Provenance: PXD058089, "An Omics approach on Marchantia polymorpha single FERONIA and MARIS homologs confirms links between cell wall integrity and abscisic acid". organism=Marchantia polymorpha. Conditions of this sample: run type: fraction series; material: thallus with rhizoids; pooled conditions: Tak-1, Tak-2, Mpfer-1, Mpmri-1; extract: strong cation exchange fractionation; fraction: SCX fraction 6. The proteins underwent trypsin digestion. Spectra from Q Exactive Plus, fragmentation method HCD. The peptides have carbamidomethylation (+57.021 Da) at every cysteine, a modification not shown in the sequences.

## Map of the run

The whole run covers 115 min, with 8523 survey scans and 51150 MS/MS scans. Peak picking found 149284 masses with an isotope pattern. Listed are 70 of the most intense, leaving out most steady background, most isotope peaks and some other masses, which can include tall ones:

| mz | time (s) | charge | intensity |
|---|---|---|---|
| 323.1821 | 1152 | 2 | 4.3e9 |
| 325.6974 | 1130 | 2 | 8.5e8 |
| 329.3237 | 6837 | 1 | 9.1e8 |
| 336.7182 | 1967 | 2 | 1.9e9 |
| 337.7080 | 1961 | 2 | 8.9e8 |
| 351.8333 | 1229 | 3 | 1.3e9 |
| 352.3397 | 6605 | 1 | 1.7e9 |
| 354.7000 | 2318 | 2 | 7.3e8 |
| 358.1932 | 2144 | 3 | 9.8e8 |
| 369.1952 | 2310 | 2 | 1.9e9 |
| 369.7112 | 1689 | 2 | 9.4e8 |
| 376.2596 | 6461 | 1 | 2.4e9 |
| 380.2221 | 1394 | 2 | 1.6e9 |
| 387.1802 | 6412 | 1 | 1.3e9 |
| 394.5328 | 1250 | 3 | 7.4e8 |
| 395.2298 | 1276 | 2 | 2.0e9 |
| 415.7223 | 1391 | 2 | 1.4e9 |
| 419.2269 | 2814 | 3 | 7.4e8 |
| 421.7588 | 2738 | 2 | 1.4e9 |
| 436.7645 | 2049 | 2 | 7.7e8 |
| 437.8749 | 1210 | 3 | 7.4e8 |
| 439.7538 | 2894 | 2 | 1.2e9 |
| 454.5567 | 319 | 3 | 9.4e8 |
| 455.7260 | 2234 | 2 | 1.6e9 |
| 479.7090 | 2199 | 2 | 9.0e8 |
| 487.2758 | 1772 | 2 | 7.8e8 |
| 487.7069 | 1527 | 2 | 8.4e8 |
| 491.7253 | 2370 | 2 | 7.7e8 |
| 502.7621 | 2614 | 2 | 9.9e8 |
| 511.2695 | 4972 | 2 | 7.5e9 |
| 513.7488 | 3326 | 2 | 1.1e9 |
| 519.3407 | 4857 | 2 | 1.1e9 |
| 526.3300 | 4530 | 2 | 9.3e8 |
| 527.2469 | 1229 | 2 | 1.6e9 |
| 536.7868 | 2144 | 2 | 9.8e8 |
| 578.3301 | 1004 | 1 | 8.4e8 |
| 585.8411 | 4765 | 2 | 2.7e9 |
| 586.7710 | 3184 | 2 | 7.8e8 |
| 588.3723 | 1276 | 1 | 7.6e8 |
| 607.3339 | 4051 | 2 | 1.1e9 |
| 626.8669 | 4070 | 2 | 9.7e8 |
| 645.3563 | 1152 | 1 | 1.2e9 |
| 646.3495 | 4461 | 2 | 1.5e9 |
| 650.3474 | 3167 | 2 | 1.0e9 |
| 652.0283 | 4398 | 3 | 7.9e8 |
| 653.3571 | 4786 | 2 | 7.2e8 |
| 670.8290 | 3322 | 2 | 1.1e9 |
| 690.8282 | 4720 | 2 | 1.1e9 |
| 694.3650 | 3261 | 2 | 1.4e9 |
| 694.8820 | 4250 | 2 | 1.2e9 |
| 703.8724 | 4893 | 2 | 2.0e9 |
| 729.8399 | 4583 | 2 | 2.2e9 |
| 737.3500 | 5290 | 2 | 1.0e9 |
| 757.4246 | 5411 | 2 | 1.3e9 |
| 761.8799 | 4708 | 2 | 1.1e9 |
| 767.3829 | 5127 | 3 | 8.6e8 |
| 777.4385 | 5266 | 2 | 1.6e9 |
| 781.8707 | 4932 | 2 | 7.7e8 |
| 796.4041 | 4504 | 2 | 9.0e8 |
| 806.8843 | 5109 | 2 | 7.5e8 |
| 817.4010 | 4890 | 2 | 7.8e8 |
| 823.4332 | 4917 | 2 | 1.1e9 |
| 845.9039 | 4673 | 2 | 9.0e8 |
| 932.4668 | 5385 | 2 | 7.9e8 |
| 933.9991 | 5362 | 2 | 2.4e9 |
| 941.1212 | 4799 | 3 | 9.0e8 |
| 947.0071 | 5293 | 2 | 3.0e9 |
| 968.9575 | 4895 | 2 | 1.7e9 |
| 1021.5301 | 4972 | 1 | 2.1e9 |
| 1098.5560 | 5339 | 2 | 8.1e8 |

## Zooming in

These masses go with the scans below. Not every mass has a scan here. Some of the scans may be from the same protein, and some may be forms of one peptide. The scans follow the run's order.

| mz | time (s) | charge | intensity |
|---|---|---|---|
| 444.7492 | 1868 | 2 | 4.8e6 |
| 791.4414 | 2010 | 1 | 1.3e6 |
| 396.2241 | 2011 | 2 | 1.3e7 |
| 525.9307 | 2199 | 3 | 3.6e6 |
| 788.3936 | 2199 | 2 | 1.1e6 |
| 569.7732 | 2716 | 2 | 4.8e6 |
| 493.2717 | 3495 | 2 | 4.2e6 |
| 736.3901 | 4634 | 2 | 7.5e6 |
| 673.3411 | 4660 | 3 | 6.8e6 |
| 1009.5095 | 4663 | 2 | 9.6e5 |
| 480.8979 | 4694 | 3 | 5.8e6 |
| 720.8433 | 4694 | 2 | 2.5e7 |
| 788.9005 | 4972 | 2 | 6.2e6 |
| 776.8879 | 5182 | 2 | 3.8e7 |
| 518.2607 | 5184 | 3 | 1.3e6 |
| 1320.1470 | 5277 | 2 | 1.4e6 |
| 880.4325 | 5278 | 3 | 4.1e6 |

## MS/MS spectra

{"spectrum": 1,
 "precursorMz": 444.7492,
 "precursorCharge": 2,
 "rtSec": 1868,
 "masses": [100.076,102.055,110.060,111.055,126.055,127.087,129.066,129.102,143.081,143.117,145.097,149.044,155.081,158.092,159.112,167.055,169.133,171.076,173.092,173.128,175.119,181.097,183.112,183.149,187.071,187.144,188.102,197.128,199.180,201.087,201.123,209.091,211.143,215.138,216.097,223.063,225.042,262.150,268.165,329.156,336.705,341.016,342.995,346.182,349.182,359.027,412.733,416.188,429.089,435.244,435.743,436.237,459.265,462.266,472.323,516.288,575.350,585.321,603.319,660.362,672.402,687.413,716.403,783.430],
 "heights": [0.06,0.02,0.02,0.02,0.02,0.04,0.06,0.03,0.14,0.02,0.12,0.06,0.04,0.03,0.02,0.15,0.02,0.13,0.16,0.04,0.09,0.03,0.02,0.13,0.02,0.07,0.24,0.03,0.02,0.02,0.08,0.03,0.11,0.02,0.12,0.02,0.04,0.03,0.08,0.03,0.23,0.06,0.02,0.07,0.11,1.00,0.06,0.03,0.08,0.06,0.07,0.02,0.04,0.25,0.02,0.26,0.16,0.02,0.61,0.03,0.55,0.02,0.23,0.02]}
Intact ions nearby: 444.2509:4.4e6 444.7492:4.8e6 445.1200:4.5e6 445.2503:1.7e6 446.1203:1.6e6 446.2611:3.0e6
Annotation: 175.119 = y1 +R, 346.182 = y3 +GN, 459.265 = y4 +L, 516.288 = y5 +G, 603.319 = y6 +S, 716.403 = y7 +I, 173.092 = b2 +AT, 158.092 = y1-NH3, 329.156 = y3-NH3, 155.081 = b2-H2O, 268.165 = b3-H2O, 145.097 = a2, 435.743 = prec-H2O++, 436.237 = prec-NH3++
Best candidate: ATISGLGNR
Estimated confidence: 99%

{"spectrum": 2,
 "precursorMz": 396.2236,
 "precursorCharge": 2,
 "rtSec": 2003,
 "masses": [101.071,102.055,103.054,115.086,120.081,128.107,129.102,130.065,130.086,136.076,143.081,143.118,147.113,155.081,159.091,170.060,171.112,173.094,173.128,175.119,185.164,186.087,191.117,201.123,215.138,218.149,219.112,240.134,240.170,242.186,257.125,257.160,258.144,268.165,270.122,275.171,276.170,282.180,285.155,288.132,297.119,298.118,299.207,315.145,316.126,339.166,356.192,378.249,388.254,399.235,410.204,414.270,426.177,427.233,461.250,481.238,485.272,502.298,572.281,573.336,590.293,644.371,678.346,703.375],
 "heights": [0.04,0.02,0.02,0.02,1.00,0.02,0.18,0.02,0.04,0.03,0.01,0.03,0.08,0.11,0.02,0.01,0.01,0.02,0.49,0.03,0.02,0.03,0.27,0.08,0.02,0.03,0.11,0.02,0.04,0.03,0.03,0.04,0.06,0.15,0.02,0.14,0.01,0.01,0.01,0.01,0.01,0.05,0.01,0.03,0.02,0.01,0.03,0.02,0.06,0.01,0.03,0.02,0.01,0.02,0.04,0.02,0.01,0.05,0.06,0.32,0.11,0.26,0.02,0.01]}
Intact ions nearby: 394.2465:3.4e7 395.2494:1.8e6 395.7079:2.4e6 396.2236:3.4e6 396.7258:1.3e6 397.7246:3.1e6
Annotation: 147.113 = y1 +K, 218.149 = y2 +A, 275.171 = y3 +G, 388.254 = y4 +L, 502.298 = y5 +N, 573.336 = y6 +A, 644.371 = y7 +A, 219.112 = b2 +FA, 129.102 = y1-H2O, 130.086 = y1-NH3, 201.123 = y2-NH3, 257.160 = y3-H2O, 258.144 = y3-NH3, 485.272 = y5-NH3, 191.117 = a2, 115.086 = int(AA-CO), 143.081 = int(AA), 143.118 = int(LG-CO), 171.112 = int(LG), 186.087 = int(AN), 257.125 = int(AAN), 285.155 = int(NLG), 356.192 = int(ANLG), 120.081 = Imm-F
Best candidate: FAANLGAK
Estimated confidence: 99%

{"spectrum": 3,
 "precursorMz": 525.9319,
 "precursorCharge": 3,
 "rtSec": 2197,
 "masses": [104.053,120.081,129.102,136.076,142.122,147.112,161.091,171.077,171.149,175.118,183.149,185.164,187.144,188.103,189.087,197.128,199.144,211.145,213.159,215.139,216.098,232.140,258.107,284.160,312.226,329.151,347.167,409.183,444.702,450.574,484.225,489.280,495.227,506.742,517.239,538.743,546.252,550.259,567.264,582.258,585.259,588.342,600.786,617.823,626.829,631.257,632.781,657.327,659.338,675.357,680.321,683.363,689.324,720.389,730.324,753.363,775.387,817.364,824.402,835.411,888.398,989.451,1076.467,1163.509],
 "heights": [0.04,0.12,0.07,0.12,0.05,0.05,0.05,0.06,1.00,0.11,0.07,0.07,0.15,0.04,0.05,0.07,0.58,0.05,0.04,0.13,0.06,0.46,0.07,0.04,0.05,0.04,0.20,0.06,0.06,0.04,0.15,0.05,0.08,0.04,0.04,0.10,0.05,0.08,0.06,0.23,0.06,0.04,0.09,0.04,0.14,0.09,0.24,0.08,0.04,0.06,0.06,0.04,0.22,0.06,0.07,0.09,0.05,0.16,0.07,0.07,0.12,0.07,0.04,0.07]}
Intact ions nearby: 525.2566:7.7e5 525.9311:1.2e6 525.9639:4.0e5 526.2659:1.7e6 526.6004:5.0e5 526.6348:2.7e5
Annotation: 175.118 = y1 +R, 232.140 = y2 +G, 347.167 = y3 +N[Deamidated], 484.225 = y4 +H, 631.257 = y5 +M[Oxidation], 730.324 = y6 +V, 817.364 = y7 +S, 409.183 = y7++, 888.398 = y8 +A, 444.702 = y8++, 989.451 = y9 +T, 495.227 = y9++, 1076.467 = y10 +S, 538.743 = y10++, 1163.509 = y11 +S, 582.258 = y11++, 632.781 = y12++ +T, 689.324 = y13++ +L, 199.144 = b2 +VV, 312.226 = b3 +L, 567.264 = y5-CH4SO, 753.363 = y7-CH4SO, 824.402 = y8-CH4SO, 506.742 = y10-CH4SO++, 550.259 = y11-CH4SO++, 600.786 = y12-CH4SO++, 657.327 = y13-CH4SO++, 680.321 = y13-H2O++, 171.149 = a2, 161.091 = int(TS-CO), 171.077 = int(TS-H2O), 185.164 = int(VL-CO), 187.144 = int(LT-CO), 189.087 = int(TS), 197.128 = int(LT-H2O), 213.159 = int(VL), 215.139 = int(LT), 104.053 = Imm-M
Best candidate: VVLTSSTASVM[Oxidation]HN[Deamidated]GR
Estimated confidence: 99%

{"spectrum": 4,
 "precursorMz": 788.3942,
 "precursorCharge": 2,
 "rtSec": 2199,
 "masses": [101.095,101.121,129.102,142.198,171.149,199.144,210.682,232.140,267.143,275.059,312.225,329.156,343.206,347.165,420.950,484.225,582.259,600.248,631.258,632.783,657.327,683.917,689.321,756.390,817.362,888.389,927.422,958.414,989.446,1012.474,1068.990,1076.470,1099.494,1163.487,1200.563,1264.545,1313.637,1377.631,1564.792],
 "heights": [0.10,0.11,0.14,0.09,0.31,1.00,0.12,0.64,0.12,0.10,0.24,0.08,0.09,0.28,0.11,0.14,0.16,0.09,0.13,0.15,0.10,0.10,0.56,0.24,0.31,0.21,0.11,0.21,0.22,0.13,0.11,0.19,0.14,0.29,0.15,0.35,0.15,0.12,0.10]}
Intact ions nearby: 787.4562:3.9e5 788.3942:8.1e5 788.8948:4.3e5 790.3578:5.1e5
The same neutral mass as scan 3, at another charge and at about the same time. Recurring here: that scan's y7, y8, y9, y10, y11, y11++, y12++ and y13++.
Annotation: 232.140 = y2 +GR, 347.165 = y3 +N[Deamidated], 484.225 = y4 +H, 631.258 = y5 +M[Oxidation], 817.362 = y7 +SV, 888.389 = y8 +A, 989.446 = y9 +T, 1076.470 = y10 +S, 1163.487 = y11 +S, 582.259 = y11++, 1264.545 = y12 +T, 632.783 = y12++, 1377.631 = y13 +L, 689.321 = y13++, 199.144 = b2 +VV, 312.225 = b3 +L, 329.156 = y3-H2O, 1012.474 = y10-CH4SO, 1313.637 = y13-CH4SO, 657.327 = y13-CH4SO++, 171.149 = a2, 756.390 = prec-CH4SO++
Best candidate: VVLTSSTASVM[Oxidation]HN[Deamidated]GR
Estimated confidence: 98%

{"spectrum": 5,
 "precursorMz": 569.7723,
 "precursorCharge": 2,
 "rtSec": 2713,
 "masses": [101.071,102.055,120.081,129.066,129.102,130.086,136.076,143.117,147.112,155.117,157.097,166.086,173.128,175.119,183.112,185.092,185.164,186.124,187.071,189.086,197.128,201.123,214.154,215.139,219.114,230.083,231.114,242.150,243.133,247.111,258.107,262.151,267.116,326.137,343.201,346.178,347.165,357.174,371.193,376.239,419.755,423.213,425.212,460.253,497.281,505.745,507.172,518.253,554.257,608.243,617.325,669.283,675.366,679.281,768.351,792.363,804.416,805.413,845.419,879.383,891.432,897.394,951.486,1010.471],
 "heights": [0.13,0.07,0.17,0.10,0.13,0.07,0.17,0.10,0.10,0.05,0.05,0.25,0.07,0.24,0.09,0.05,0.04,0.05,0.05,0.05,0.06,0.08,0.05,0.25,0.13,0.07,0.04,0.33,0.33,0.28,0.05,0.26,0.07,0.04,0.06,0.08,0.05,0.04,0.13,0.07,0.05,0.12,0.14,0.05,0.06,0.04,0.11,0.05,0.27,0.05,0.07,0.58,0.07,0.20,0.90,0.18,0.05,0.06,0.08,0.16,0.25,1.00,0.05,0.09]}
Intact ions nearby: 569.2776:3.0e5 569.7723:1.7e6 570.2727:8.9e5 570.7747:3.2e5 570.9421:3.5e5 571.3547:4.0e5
Annotation: 175.119 = y1 +R, 262.151 = y2 +S, 425.212 = y3 +Y, 554.257 = y4 +E, 669.283 = y5 +D, 768.351 = y6 +V, 897.394 = y7 +E, 1010.471 = y8 +I, 505.745 = y8++, 129.066 = b2 +GA, 242.150 = b3 +I, 371.193 = b4 +E, 326.137 = y5-H2O++, 879.383 = y7-H2O, 101.071 = a2, 214.154 = a3, 215.139 = int(IE-CO), 243.133 = int(IE), 102.055 = Imm-E, 136.076 = Imm-Y
Best candidate: GAIEVDEYSR
Estimated confidence: 99%
Probable second peptide in the scan: VM[Oxidation]VIACADSR [z=2] - 247.111 = b2, 346.178 = b3, 608.243 = y5, 679.281 = y6, 792.363 = y7, 891.432 = y8

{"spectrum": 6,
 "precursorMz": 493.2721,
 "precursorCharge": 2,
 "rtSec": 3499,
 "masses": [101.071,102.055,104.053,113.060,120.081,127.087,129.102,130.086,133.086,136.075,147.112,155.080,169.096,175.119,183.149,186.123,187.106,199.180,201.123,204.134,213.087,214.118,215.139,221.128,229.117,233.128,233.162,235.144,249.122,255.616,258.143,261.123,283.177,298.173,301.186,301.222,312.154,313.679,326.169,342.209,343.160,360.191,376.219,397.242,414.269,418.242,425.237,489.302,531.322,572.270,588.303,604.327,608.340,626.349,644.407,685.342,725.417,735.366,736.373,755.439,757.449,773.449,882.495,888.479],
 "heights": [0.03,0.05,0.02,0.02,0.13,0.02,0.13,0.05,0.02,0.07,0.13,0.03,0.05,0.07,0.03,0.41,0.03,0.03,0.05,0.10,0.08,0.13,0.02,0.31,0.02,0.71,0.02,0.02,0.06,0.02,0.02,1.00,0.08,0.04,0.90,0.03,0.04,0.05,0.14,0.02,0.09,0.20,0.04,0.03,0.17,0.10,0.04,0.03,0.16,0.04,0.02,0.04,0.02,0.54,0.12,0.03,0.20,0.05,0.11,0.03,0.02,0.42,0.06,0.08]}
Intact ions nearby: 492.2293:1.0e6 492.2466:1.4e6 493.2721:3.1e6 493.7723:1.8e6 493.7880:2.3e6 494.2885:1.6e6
Annotation: 147.112 = y1 +K, 204.134 = y2 +G, 301.186 = y3 +P, 414.269 = y4 +I, 626.349 = y6 +PD, 313.679 = y6++, 725.417 = y7 +V, 888.479 = y8 +Y, 261.123 = b2 +PY, 360.191 = b3 +V, 572.270 = b5 +PD, 129.102 = y1-H2O, 130.086 = y1-NH3, 186.123 = y2-H2O, 187.106 = y2-NH3, 283.177 = y3-H2O, 397.242 = y4-NH3, 608.340 = y6-H2O, 233.128 = a2, 127.087 = int(PG-CO), 155.080 = int(PG), 201.123 = int(DI-CO), 213.087 = int(PD), 229.117 = int(DI), 312.154 = int(VPD), 326.169 = int(PDI), 425.237 = int(VPDI), 136.075 = Imm-Y
Best candidate: PYVPDIPGK
Estimated confidence: 99%

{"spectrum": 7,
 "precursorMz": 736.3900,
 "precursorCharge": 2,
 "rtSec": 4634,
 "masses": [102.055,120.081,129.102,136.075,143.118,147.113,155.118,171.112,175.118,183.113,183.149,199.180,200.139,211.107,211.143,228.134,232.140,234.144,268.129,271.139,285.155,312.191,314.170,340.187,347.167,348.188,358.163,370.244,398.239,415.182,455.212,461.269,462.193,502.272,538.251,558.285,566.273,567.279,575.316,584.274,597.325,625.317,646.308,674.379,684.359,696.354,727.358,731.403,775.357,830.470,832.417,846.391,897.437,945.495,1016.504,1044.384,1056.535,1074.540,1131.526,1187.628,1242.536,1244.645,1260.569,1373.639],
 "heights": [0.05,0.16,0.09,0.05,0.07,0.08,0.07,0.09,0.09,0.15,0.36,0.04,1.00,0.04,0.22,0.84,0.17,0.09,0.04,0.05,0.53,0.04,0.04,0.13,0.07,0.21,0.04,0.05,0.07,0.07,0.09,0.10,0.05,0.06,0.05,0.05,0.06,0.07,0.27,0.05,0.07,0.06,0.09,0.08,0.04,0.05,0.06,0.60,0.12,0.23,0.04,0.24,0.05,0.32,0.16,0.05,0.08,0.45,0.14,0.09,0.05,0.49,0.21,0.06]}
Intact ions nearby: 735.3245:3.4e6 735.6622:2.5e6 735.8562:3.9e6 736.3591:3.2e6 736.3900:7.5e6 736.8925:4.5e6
Annotation: 147.113 = y1 +K, 234.144 = y2 +S, 348.188 = y3 +N, 461.269 = y4 +I, 575.316 = y5 +N, 674.379 = y6 +V, 731.403 = y7 +G, 830.470 = y8 +V, 945.495 = y9 +D, 1074.540 = y10 +E, 1187.628 = y11 +L, 1244.645 = y12 +G, 228.134 = b2 +NL, 285.155 = b3 +G, 398.239 = b4 +L, 129.102 = y1-H2O, 558.285 = y5-NH3, 1056.535 = y10-H2O, 211.107 = b2-NH3, 268.129 = b3-NH3, 200.139 = a2, 370.244 = a4, 143.118 = int(LG-CO), 171.112 = int(LG), 271.139 = int(GVN), 358.163 = int(LED), 415.182 = int(GLED), 102.055 = Imm-E
Best candidate: NLGLEDVGVNINSK
Estimated confidence: 99%

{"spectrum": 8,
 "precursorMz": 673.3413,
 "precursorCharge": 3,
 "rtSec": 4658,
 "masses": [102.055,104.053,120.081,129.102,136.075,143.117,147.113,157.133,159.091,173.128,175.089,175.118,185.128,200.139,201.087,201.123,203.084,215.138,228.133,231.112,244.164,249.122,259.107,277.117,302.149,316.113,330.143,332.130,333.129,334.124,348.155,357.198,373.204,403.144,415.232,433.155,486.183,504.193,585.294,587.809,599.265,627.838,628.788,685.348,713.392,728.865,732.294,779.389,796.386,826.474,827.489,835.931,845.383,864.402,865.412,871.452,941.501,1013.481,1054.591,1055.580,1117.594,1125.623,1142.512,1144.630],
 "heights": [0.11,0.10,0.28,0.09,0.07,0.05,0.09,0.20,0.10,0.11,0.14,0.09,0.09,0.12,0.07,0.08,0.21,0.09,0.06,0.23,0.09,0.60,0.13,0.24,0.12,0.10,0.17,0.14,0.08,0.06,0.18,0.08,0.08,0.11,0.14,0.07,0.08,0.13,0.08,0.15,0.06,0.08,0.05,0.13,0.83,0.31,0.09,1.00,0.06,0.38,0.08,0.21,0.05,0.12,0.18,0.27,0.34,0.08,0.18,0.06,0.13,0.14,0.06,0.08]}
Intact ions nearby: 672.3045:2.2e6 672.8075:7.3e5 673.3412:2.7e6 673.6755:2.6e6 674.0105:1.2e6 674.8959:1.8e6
Annotation: 147.113 = y1 +K, 373.204 = y3 +PE, 713.392 = y6 +PSR, 357.198 = y6++, 826.474 = y7 +L, 941.501 = y8 +D, 1054.591 = y9 +L, 1125.623 = y10 +A, 627.838 = y11++ +E, 685.348 = y12++ +D, 728.865 = y13++ +S, 779.389 = y14++ +T, 835.931 = y15++ +I, 871.452 = y16++ +A, 277.117 = b2 +EF, 348.155 = b3 +A, 129.102 = y1-H2O, 259.107 = b2-H2O, 330.143 = b3-H2O, 102.055 = a1, 249.122 = a2, 157.133 = int(AI-CO), 185.128 = int(AI), 201.087 = int(EA), 215.138 = int(IT), 316.113 = int(DEA), 403.144 = int(SDEA), 433.155 = int(TSDE), 120.081 = Imm-F
Best candidate: EFAITSDEALDLPSRPEK
Estimated confidence: 99%

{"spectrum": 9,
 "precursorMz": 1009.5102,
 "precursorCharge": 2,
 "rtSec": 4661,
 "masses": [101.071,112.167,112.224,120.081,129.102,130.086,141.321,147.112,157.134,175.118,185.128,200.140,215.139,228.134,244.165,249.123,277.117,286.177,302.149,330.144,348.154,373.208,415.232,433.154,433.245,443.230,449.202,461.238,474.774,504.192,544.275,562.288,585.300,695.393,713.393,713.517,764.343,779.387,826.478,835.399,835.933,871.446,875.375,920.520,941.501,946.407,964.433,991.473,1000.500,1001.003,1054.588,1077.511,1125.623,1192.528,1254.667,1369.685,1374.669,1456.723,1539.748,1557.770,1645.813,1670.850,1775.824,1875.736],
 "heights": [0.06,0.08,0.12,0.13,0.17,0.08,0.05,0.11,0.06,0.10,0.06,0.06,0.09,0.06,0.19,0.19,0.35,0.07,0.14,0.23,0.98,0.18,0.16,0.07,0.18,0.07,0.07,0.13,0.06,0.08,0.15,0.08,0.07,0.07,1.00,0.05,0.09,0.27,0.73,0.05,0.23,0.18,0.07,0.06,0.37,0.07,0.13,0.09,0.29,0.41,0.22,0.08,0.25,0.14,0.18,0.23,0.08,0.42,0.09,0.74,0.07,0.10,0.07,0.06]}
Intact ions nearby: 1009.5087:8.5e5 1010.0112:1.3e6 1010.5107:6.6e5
Same neutral mass as scan 8, at another charge and at about the same time. Shared peaks include scan 8's y6, y7, y8, y9, y10, y14++, y15++ and y16++.
Annotation: 147.112 = y1 +K, 373.208 = y3 +PE, 713.393 = y6 +PSR, 826.478 = y7 +L, 941.501 = y8 +D, 1054.588 = y9 +L, 1125.623 = y10 +A, 1254.667 = y11 +E, 1369.685 = y12 +D, 1456.723 = y13 +S, 1557.770 = y14 +T, 779.387 = y14++, 1670.850 = y15 +I, 835.933 = y15++, 871.446 = y16++ +A, 277.117 = b2 +EF, 348.154 = b3 +A, 461.238 = b4 +I, 562.288 = b5 +T, 764.343 = b7 +SD, 964.433 = b9 +EA, 1077.511 = b10 +L, 1192.528 = b11 +D, 1645.813 = b15, 129.102 = y1-H2O, 130.086 = y1-NH3, 1539.748 = y14-H2O, 330.144 = b3-H2O, 443.230 = b4-H2O, 544.275 = b5-H2O, 875.375 = b8-H2O, 946.407 = b9-H2O, 249.123 = a2, 433.245 = a4, 1000.500 = prec-H2O++, 1001.003 = prec-NH3++, 157.134 = int(AI-CO), 185.128 = int(AI), 215.139 = int(IT), 286.177 = int(AIT), 433.154 = int(TSDE), 120.081 = Imm-F
Best candidate: EFAITSDEALDLPSRPEK
Estimated confidence: 99%

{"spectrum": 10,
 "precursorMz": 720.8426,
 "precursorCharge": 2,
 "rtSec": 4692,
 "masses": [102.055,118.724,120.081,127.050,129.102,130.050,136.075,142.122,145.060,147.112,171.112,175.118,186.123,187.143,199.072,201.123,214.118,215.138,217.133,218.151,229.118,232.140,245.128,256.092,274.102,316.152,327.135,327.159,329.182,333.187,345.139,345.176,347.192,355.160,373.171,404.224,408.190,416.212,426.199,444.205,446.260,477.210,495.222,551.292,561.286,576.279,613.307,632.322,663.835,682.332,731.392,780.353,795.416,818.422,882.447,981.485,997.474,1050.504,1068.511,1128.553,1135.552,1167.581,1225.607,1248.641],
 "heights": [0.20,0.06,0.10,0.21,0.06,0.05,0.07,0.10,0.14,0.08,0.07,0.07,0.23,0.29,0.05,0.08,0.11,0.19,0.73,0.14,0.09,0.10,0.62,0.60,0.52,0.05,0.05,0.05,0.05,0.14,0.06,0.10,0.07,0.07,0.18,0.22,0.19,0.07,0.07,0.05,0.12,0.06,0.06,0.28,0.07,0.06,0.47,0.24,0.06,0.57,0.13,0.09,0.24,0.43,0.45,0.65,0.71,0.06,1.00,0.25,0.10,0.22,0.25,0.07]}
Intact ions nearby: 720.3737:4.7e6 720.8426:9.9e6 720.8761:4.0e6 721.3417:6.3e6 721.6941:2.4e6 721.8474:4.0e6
Annotation: 175.118 = y1 +R, 232.140 = y2 +G, 333.187 = y3 +T, 404.224 = y4 +A, 551.292 = y5 +F, 682.332 = y6 +M, 795.416 = y7 +I, 882.447 = y8 +S, 997.474 = y9 +D, 1068.511 = y10 +A, 1167.581 = y11 +V, 145.060 = b2 +GS, 274.102 = b3 +E, 373.171 = b4 +V, 444.205 = b5 +A, 1050.504 = y10-H2O, 127.050 = b2-H2O, 256.092 = b3-H2O, 355.160 = b4-H2O, 426.199 = b5-H2O, 345.176 = a4, 416.212 = a5, 171.112 = int(VA), 201.123 = int(SI), 229.118 = int(EV), 316.152 = int(SEV), 102.055 = Imm-E, 120.081 = Imm-F
Best candidate: GSEVADSIMFATGR
Estimated confidence: 99%

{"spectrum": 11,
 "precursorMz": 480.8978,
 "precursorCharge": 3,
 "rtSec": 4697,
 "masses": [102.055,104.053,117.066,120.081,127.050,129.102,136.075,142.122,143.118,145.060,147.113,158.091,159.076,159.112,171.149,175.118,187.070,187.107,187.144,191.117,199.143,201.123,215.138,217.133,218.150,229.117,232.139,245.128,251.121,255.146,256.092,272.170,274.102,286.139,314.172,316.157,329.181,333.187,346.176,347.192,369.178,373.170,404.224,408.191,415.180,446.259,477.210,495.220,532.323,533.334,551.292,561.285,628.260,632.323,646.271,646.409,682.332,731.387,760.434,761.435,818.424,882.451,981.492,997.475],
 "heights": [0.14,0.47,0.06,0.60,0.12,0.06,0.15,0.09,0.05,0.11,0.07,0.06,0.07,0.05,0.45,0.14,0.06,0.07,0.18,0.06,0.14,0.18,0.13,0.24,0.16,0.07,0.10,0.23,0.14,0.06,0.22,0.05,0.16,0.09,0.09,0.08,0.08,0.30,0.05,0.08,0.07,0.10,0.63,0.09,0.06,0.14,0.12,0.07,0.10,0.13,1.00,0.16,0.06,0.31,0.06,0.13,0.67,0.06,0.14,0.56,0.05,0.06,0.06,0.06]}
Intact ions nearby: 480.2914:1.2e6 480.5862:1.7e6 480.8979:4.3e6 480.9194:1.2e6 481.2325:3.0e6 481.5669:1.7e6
Same neutral mass as scan 10, at another charge and at about the same time. The peaks in common include scan 10's y1, y2, y3, y4, y5, y6, y8 and y9.
Annotation: 175.118 = y1 +R, 232.139 = y2 +G, 333.187 = y3 +T, 404.224 = y4 +A, 551.292 = y5 +F, 682.332 = y6 +M, 882.451 = y8 +SI, 997.475 = y9 +D, 145.060 = b2 +GS, 274.102 = b3 +E, 373.170 = b4 +V, 646.271 = b7 +ADS, 158.091 = y1-NH3, 316.157 = y3-NH3, 127.050 = b2-H2O, 256.092 = b3-H2O, 628.260 = b7-H2O, 117.066 = a2, 159.076 = int(TG), 187.070 = int(AD), 201.123 = int(SI), 229.117 = int(EV), 286.139 = int(VAD), 415.180 = int(EVAD), 102.055 = Imm-E, 104.053 = Imm-M, 120.081 = Imm-F
Best candidate: GSEVADSIMFATGR
Estimated confidence: 99%

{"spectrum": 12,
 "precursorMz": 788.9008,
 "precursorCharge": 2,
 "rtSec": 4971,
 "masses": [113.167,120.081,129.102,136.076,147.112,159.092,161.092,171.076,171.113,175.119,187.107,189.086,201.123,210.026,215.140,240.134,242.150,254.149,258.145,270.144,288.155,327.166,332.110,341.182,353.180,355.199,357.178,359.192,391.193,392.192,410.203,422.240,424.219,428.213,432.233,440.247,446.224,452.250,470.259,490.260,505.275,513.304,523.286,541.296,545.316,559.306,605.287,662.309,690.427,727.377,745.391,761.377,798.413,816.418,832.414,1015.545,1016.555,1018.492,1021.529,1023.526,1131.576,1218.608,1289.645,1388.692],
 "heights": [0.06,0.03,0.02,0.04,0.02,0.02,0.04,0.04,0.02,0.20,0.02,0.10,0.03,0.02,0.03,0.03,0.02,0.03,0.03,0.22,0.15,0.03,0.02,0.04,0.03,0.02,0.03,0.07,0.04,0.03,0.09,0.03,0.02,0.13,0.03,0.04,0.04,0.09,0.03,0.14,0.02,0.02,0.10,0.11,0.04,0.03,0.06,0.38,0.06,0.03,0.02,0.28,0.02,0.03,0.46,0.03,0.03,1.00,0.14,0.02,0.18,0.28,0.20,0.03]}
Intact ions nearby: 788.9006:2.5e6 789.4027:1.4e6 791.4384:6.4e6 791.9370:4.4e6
Annotation: 175.119 = y1 +R, 391.193 = y3 +TD, 490.260 = y4 +V, 605.287 = y5 +D, 662.309 = y6 +G, 761.377 = y7 +V, 832.414 = y8 +A, 1018.492 = y9 +W, 1131.576 = y10 +I, 1218.608 = y11 +S, 1289.645 = y12 +A, 189.086 = b2 +TS, 288.155 = b3 +V, 359.192 = b4 +A, 446.224 = b5 +S, 559.306 = b6 +I, 745.391 = b7 +W, 816.418 = b8 +A, 171.076 = b2-H2O, 270.144 = b3-H2O, 341.182 = b4-H2O, 428.213 = b5-H2O, 541.296 = b6-H2O, 727.377 = b7-H2O, 798.413 = b8-H2O, 161.092 = a2, 171.113 = int(VA), 187.107 = int(SV), 201.123 = int(SI), 240.134 = int(SVA-H2O), 258.145 = int(SVA), 159.092 = Imm-W
Best candidate: TSVASIWAVGDVTDR
Estimated confidence: 99%

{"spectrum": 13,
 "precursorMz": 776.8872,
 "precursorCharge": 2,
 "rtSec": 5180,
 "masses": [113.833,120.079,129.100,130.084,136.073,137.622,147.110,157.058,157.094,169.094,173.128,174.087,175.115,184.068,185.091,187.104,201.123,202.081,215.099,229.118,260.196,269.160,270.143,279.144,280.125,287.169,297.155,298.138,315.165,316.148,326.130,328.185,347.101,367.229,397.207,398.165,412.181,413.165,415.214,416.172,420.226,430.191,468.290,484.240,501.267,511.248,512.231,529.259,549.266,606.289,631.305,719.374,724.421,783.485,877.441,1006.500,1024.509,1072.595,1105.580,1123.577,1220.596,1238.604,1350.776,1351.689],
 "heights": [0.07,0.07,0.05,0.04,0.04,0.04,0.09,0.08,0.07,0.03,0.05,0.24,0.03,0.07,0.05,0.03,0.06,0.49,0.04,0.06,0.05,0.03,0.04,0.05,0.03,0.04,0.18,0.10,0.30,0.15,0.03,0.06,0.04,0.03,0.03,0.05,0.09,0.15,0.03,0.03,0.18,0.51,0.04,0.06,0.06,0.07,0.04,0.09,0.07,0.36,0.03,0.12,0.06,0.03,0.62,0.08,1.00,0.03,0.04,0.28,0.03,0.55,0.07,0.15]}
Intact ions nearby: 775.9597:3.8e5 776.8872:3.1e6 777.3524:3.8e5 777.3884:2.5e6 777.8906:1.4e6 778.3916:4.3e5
Annotation: 260.196 = y2 +LK, 420.226 = y3 +C, 549.266 = y4 +E, 606.289 = y5 +G, 719.374 = y6 +L, 877.441 = y8 +TG, 1024.509 = y9 +F, 1123.577 = y10 +V, 1238.604 = y11 +D, 1351.689 = y12 +L, 202.081 = b2 +NS, 315.165 = b3 +L, 430.191 = b4 +D, 529.259 = b5 +V, 130.084 = y1-NH3, 1006.500 = y9-H2O, 1220.596 = y11-H2O, 184.068 = b2-H2O, 297.155 = b3-H2O, 298.138 = b3-NH3, 412.181 = b4-H2O, 413.165 = b4-NH3, 511.248 = b5-H2O, 512.231 = b5-NH3, 174.087 = a2, 287.169 = a3, 501.267 = a5, 173.128 = int(SL-CO), 201.123 = int(SL), 229.118 = int(LD), 316.148 = int(SLD), 328.185 = int(LDV), 347.101 = int(GEC), 415.214 = int(SLDV), 120.079 = Imm-F
Best candidate: NSLDVFTGLGECLK
Estimated confidence: 99%

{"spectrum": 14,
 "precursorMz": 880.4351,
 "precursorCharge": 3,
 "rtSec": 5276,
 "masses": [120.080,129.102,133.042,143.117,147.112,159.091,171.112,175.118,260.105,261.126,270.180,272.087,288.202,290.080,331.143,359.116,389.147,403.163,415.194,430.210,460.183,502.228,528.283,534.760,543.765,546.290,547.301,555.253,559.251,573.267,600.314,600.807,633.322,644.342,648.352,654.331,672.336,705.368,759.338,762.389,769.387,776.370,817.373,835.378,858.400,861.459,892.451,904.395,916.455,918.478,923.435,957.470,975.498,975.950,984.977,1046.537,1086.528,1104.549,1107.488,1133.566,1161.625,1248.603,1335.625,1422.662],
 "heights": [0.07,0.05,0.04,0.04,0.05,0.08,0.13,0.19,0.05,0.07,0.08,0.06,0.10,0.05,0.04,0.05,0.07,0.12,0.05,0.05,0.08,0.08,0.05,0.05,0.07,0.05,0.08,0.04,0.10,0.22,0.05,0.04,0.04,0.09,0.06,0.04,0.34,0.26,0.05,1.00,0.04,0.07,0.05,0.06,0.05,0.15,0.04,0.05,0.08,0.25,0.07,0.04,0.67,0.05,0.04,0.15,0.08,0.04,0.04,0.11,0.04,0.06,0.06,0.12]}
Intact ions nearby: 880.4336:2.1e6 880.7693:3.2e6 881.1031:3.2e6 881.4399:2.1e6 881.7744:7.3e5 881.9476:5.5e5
Annotation: 175.118 = y1 +R, 288.202 = y2 +L, 547.301 = y4 +CV, 648.352 = y5 +T, 705.368 = y6 +G, 762.389 = y7 +G, 861.459 = y8 +V, 918.478 = y9 +G, 975.498 = y10 +G, 1046.537 = y11 +A, 1133.566 = y12 +S, 1248.603 = y13 +D, 1335.625 = y14 +S, 1422.662 = y15 +S, 171.112 = b2 +VA, 270.180 = b3 +V, 430.210 = b4 +C, 559.251 = b5 +E, 672.336 = b6 +L, 769.387 = b7 +P, 916.455 = b8 +F, 654.331 = b6-H2O, 1086.528 = b10-H2O, 143.117 = a2, 644.342 = a6, 260.105 = int(VC), 290.080 = int(CE), 331.143 = int(AVC), 389.147 = int(VCE), 403.163 = int(CEL), 460.183 = int(AVCE), 502.228 = int(VCEL), 546.290 = int(PFSTI), 633.322 = int(PFSTIS), 120.080 = Imm-F, 133.042 = Imm-C(cam)
Best candidate: VAVCELPFSTISSDSAGGVGGTCVLR
Estimated confidence: 99%

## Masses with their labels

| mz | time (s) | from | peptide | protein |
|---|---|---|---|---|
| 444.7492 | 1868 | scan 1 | ATISGLGNR | Glutathione reductase (A0AAF6ASD3) |
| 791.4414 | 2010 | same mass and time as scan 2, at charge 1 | FAANLGAK | Glutathione reductase (A0AAF6ASD3) |
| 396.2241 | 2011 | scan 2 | FAANLGAK | Glutathione reductase (A0AAF6ASD3) |
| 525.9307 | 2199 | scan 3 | VVLTSSTASVM[Oxidation]HN[Deamidated]GR | NAD-dependent epimerase/dehydratase domain-containing protein (A0A176VD60) |
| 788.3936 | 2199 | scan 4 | VVLTSSTASVM[Oxidation]HN[Deamidated]GR | NAD-dependent epimerase/dehydratase domain-containing protein (A0A176VD60) |
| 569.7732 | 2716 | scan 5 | GAIEVDEYSR | Glutathione reductase (A0AAF6ASD3) |
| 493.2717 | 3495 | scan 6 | PYVPDIPGK | Glutathione reductase (A0AAF6ASD3) |
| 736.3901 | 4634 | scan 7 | NLGLEDVGVNINSK | Glutathione reductase (A0AAF6ASD3) |
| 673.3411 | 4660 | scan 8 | EFAITSDEALDLPSRPEK | Glutathione reductase (A0AAF6ASD3) |
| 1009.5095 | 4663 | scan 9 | EFAITSDEALDLPSRPEK | Glutathione reductase (A0AAF6ASD3) |
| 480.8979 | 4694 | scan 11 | GSEVADSIMFATGR | Glutathione reductase (A0AAF6ASD3) |
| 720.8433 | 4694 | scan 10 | GSEVADSIMFATGR | Glutathione reductase (A0AAF6ASD3) |
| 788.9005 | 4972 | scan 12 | TSVASIWAVGDVTDR | Glutathione reductase (A0AAF6ASD3) |
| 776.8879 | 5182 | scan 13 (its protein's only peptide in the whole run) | NSLDVFTGLGECLK | Uncharacterized protein (A0A176VHM5) (rests on one peptide) |
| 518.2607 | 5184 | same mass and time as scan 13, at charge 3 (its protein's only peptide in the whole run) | NSLDVFTGLGECLK | Uncharacterized protein (A0A176VHM5) (rests on one peptide) |
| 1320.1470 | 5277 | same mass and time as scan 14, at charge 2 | VAVCELPFSTISSDSAGGVGGTCVLR | Glutathione reductase (A0AAF6ASD3) |
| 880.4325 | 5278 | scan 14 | VAVCELPFSTISSDSAGGVGGTCVLR | Glutathione reductase (A0AAF6ASD3) |

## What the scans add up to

- Scans 1, 2, 5, 6, 7, 8, 9, 10, 11, 12 and 14: 9 peptides of Glutathione reductase (Mp_1g20690, A0AAF6ASD3). These scans cover residues 104-137, 235-261, 341-354, 360-398 and 468-476 of its 560 residues.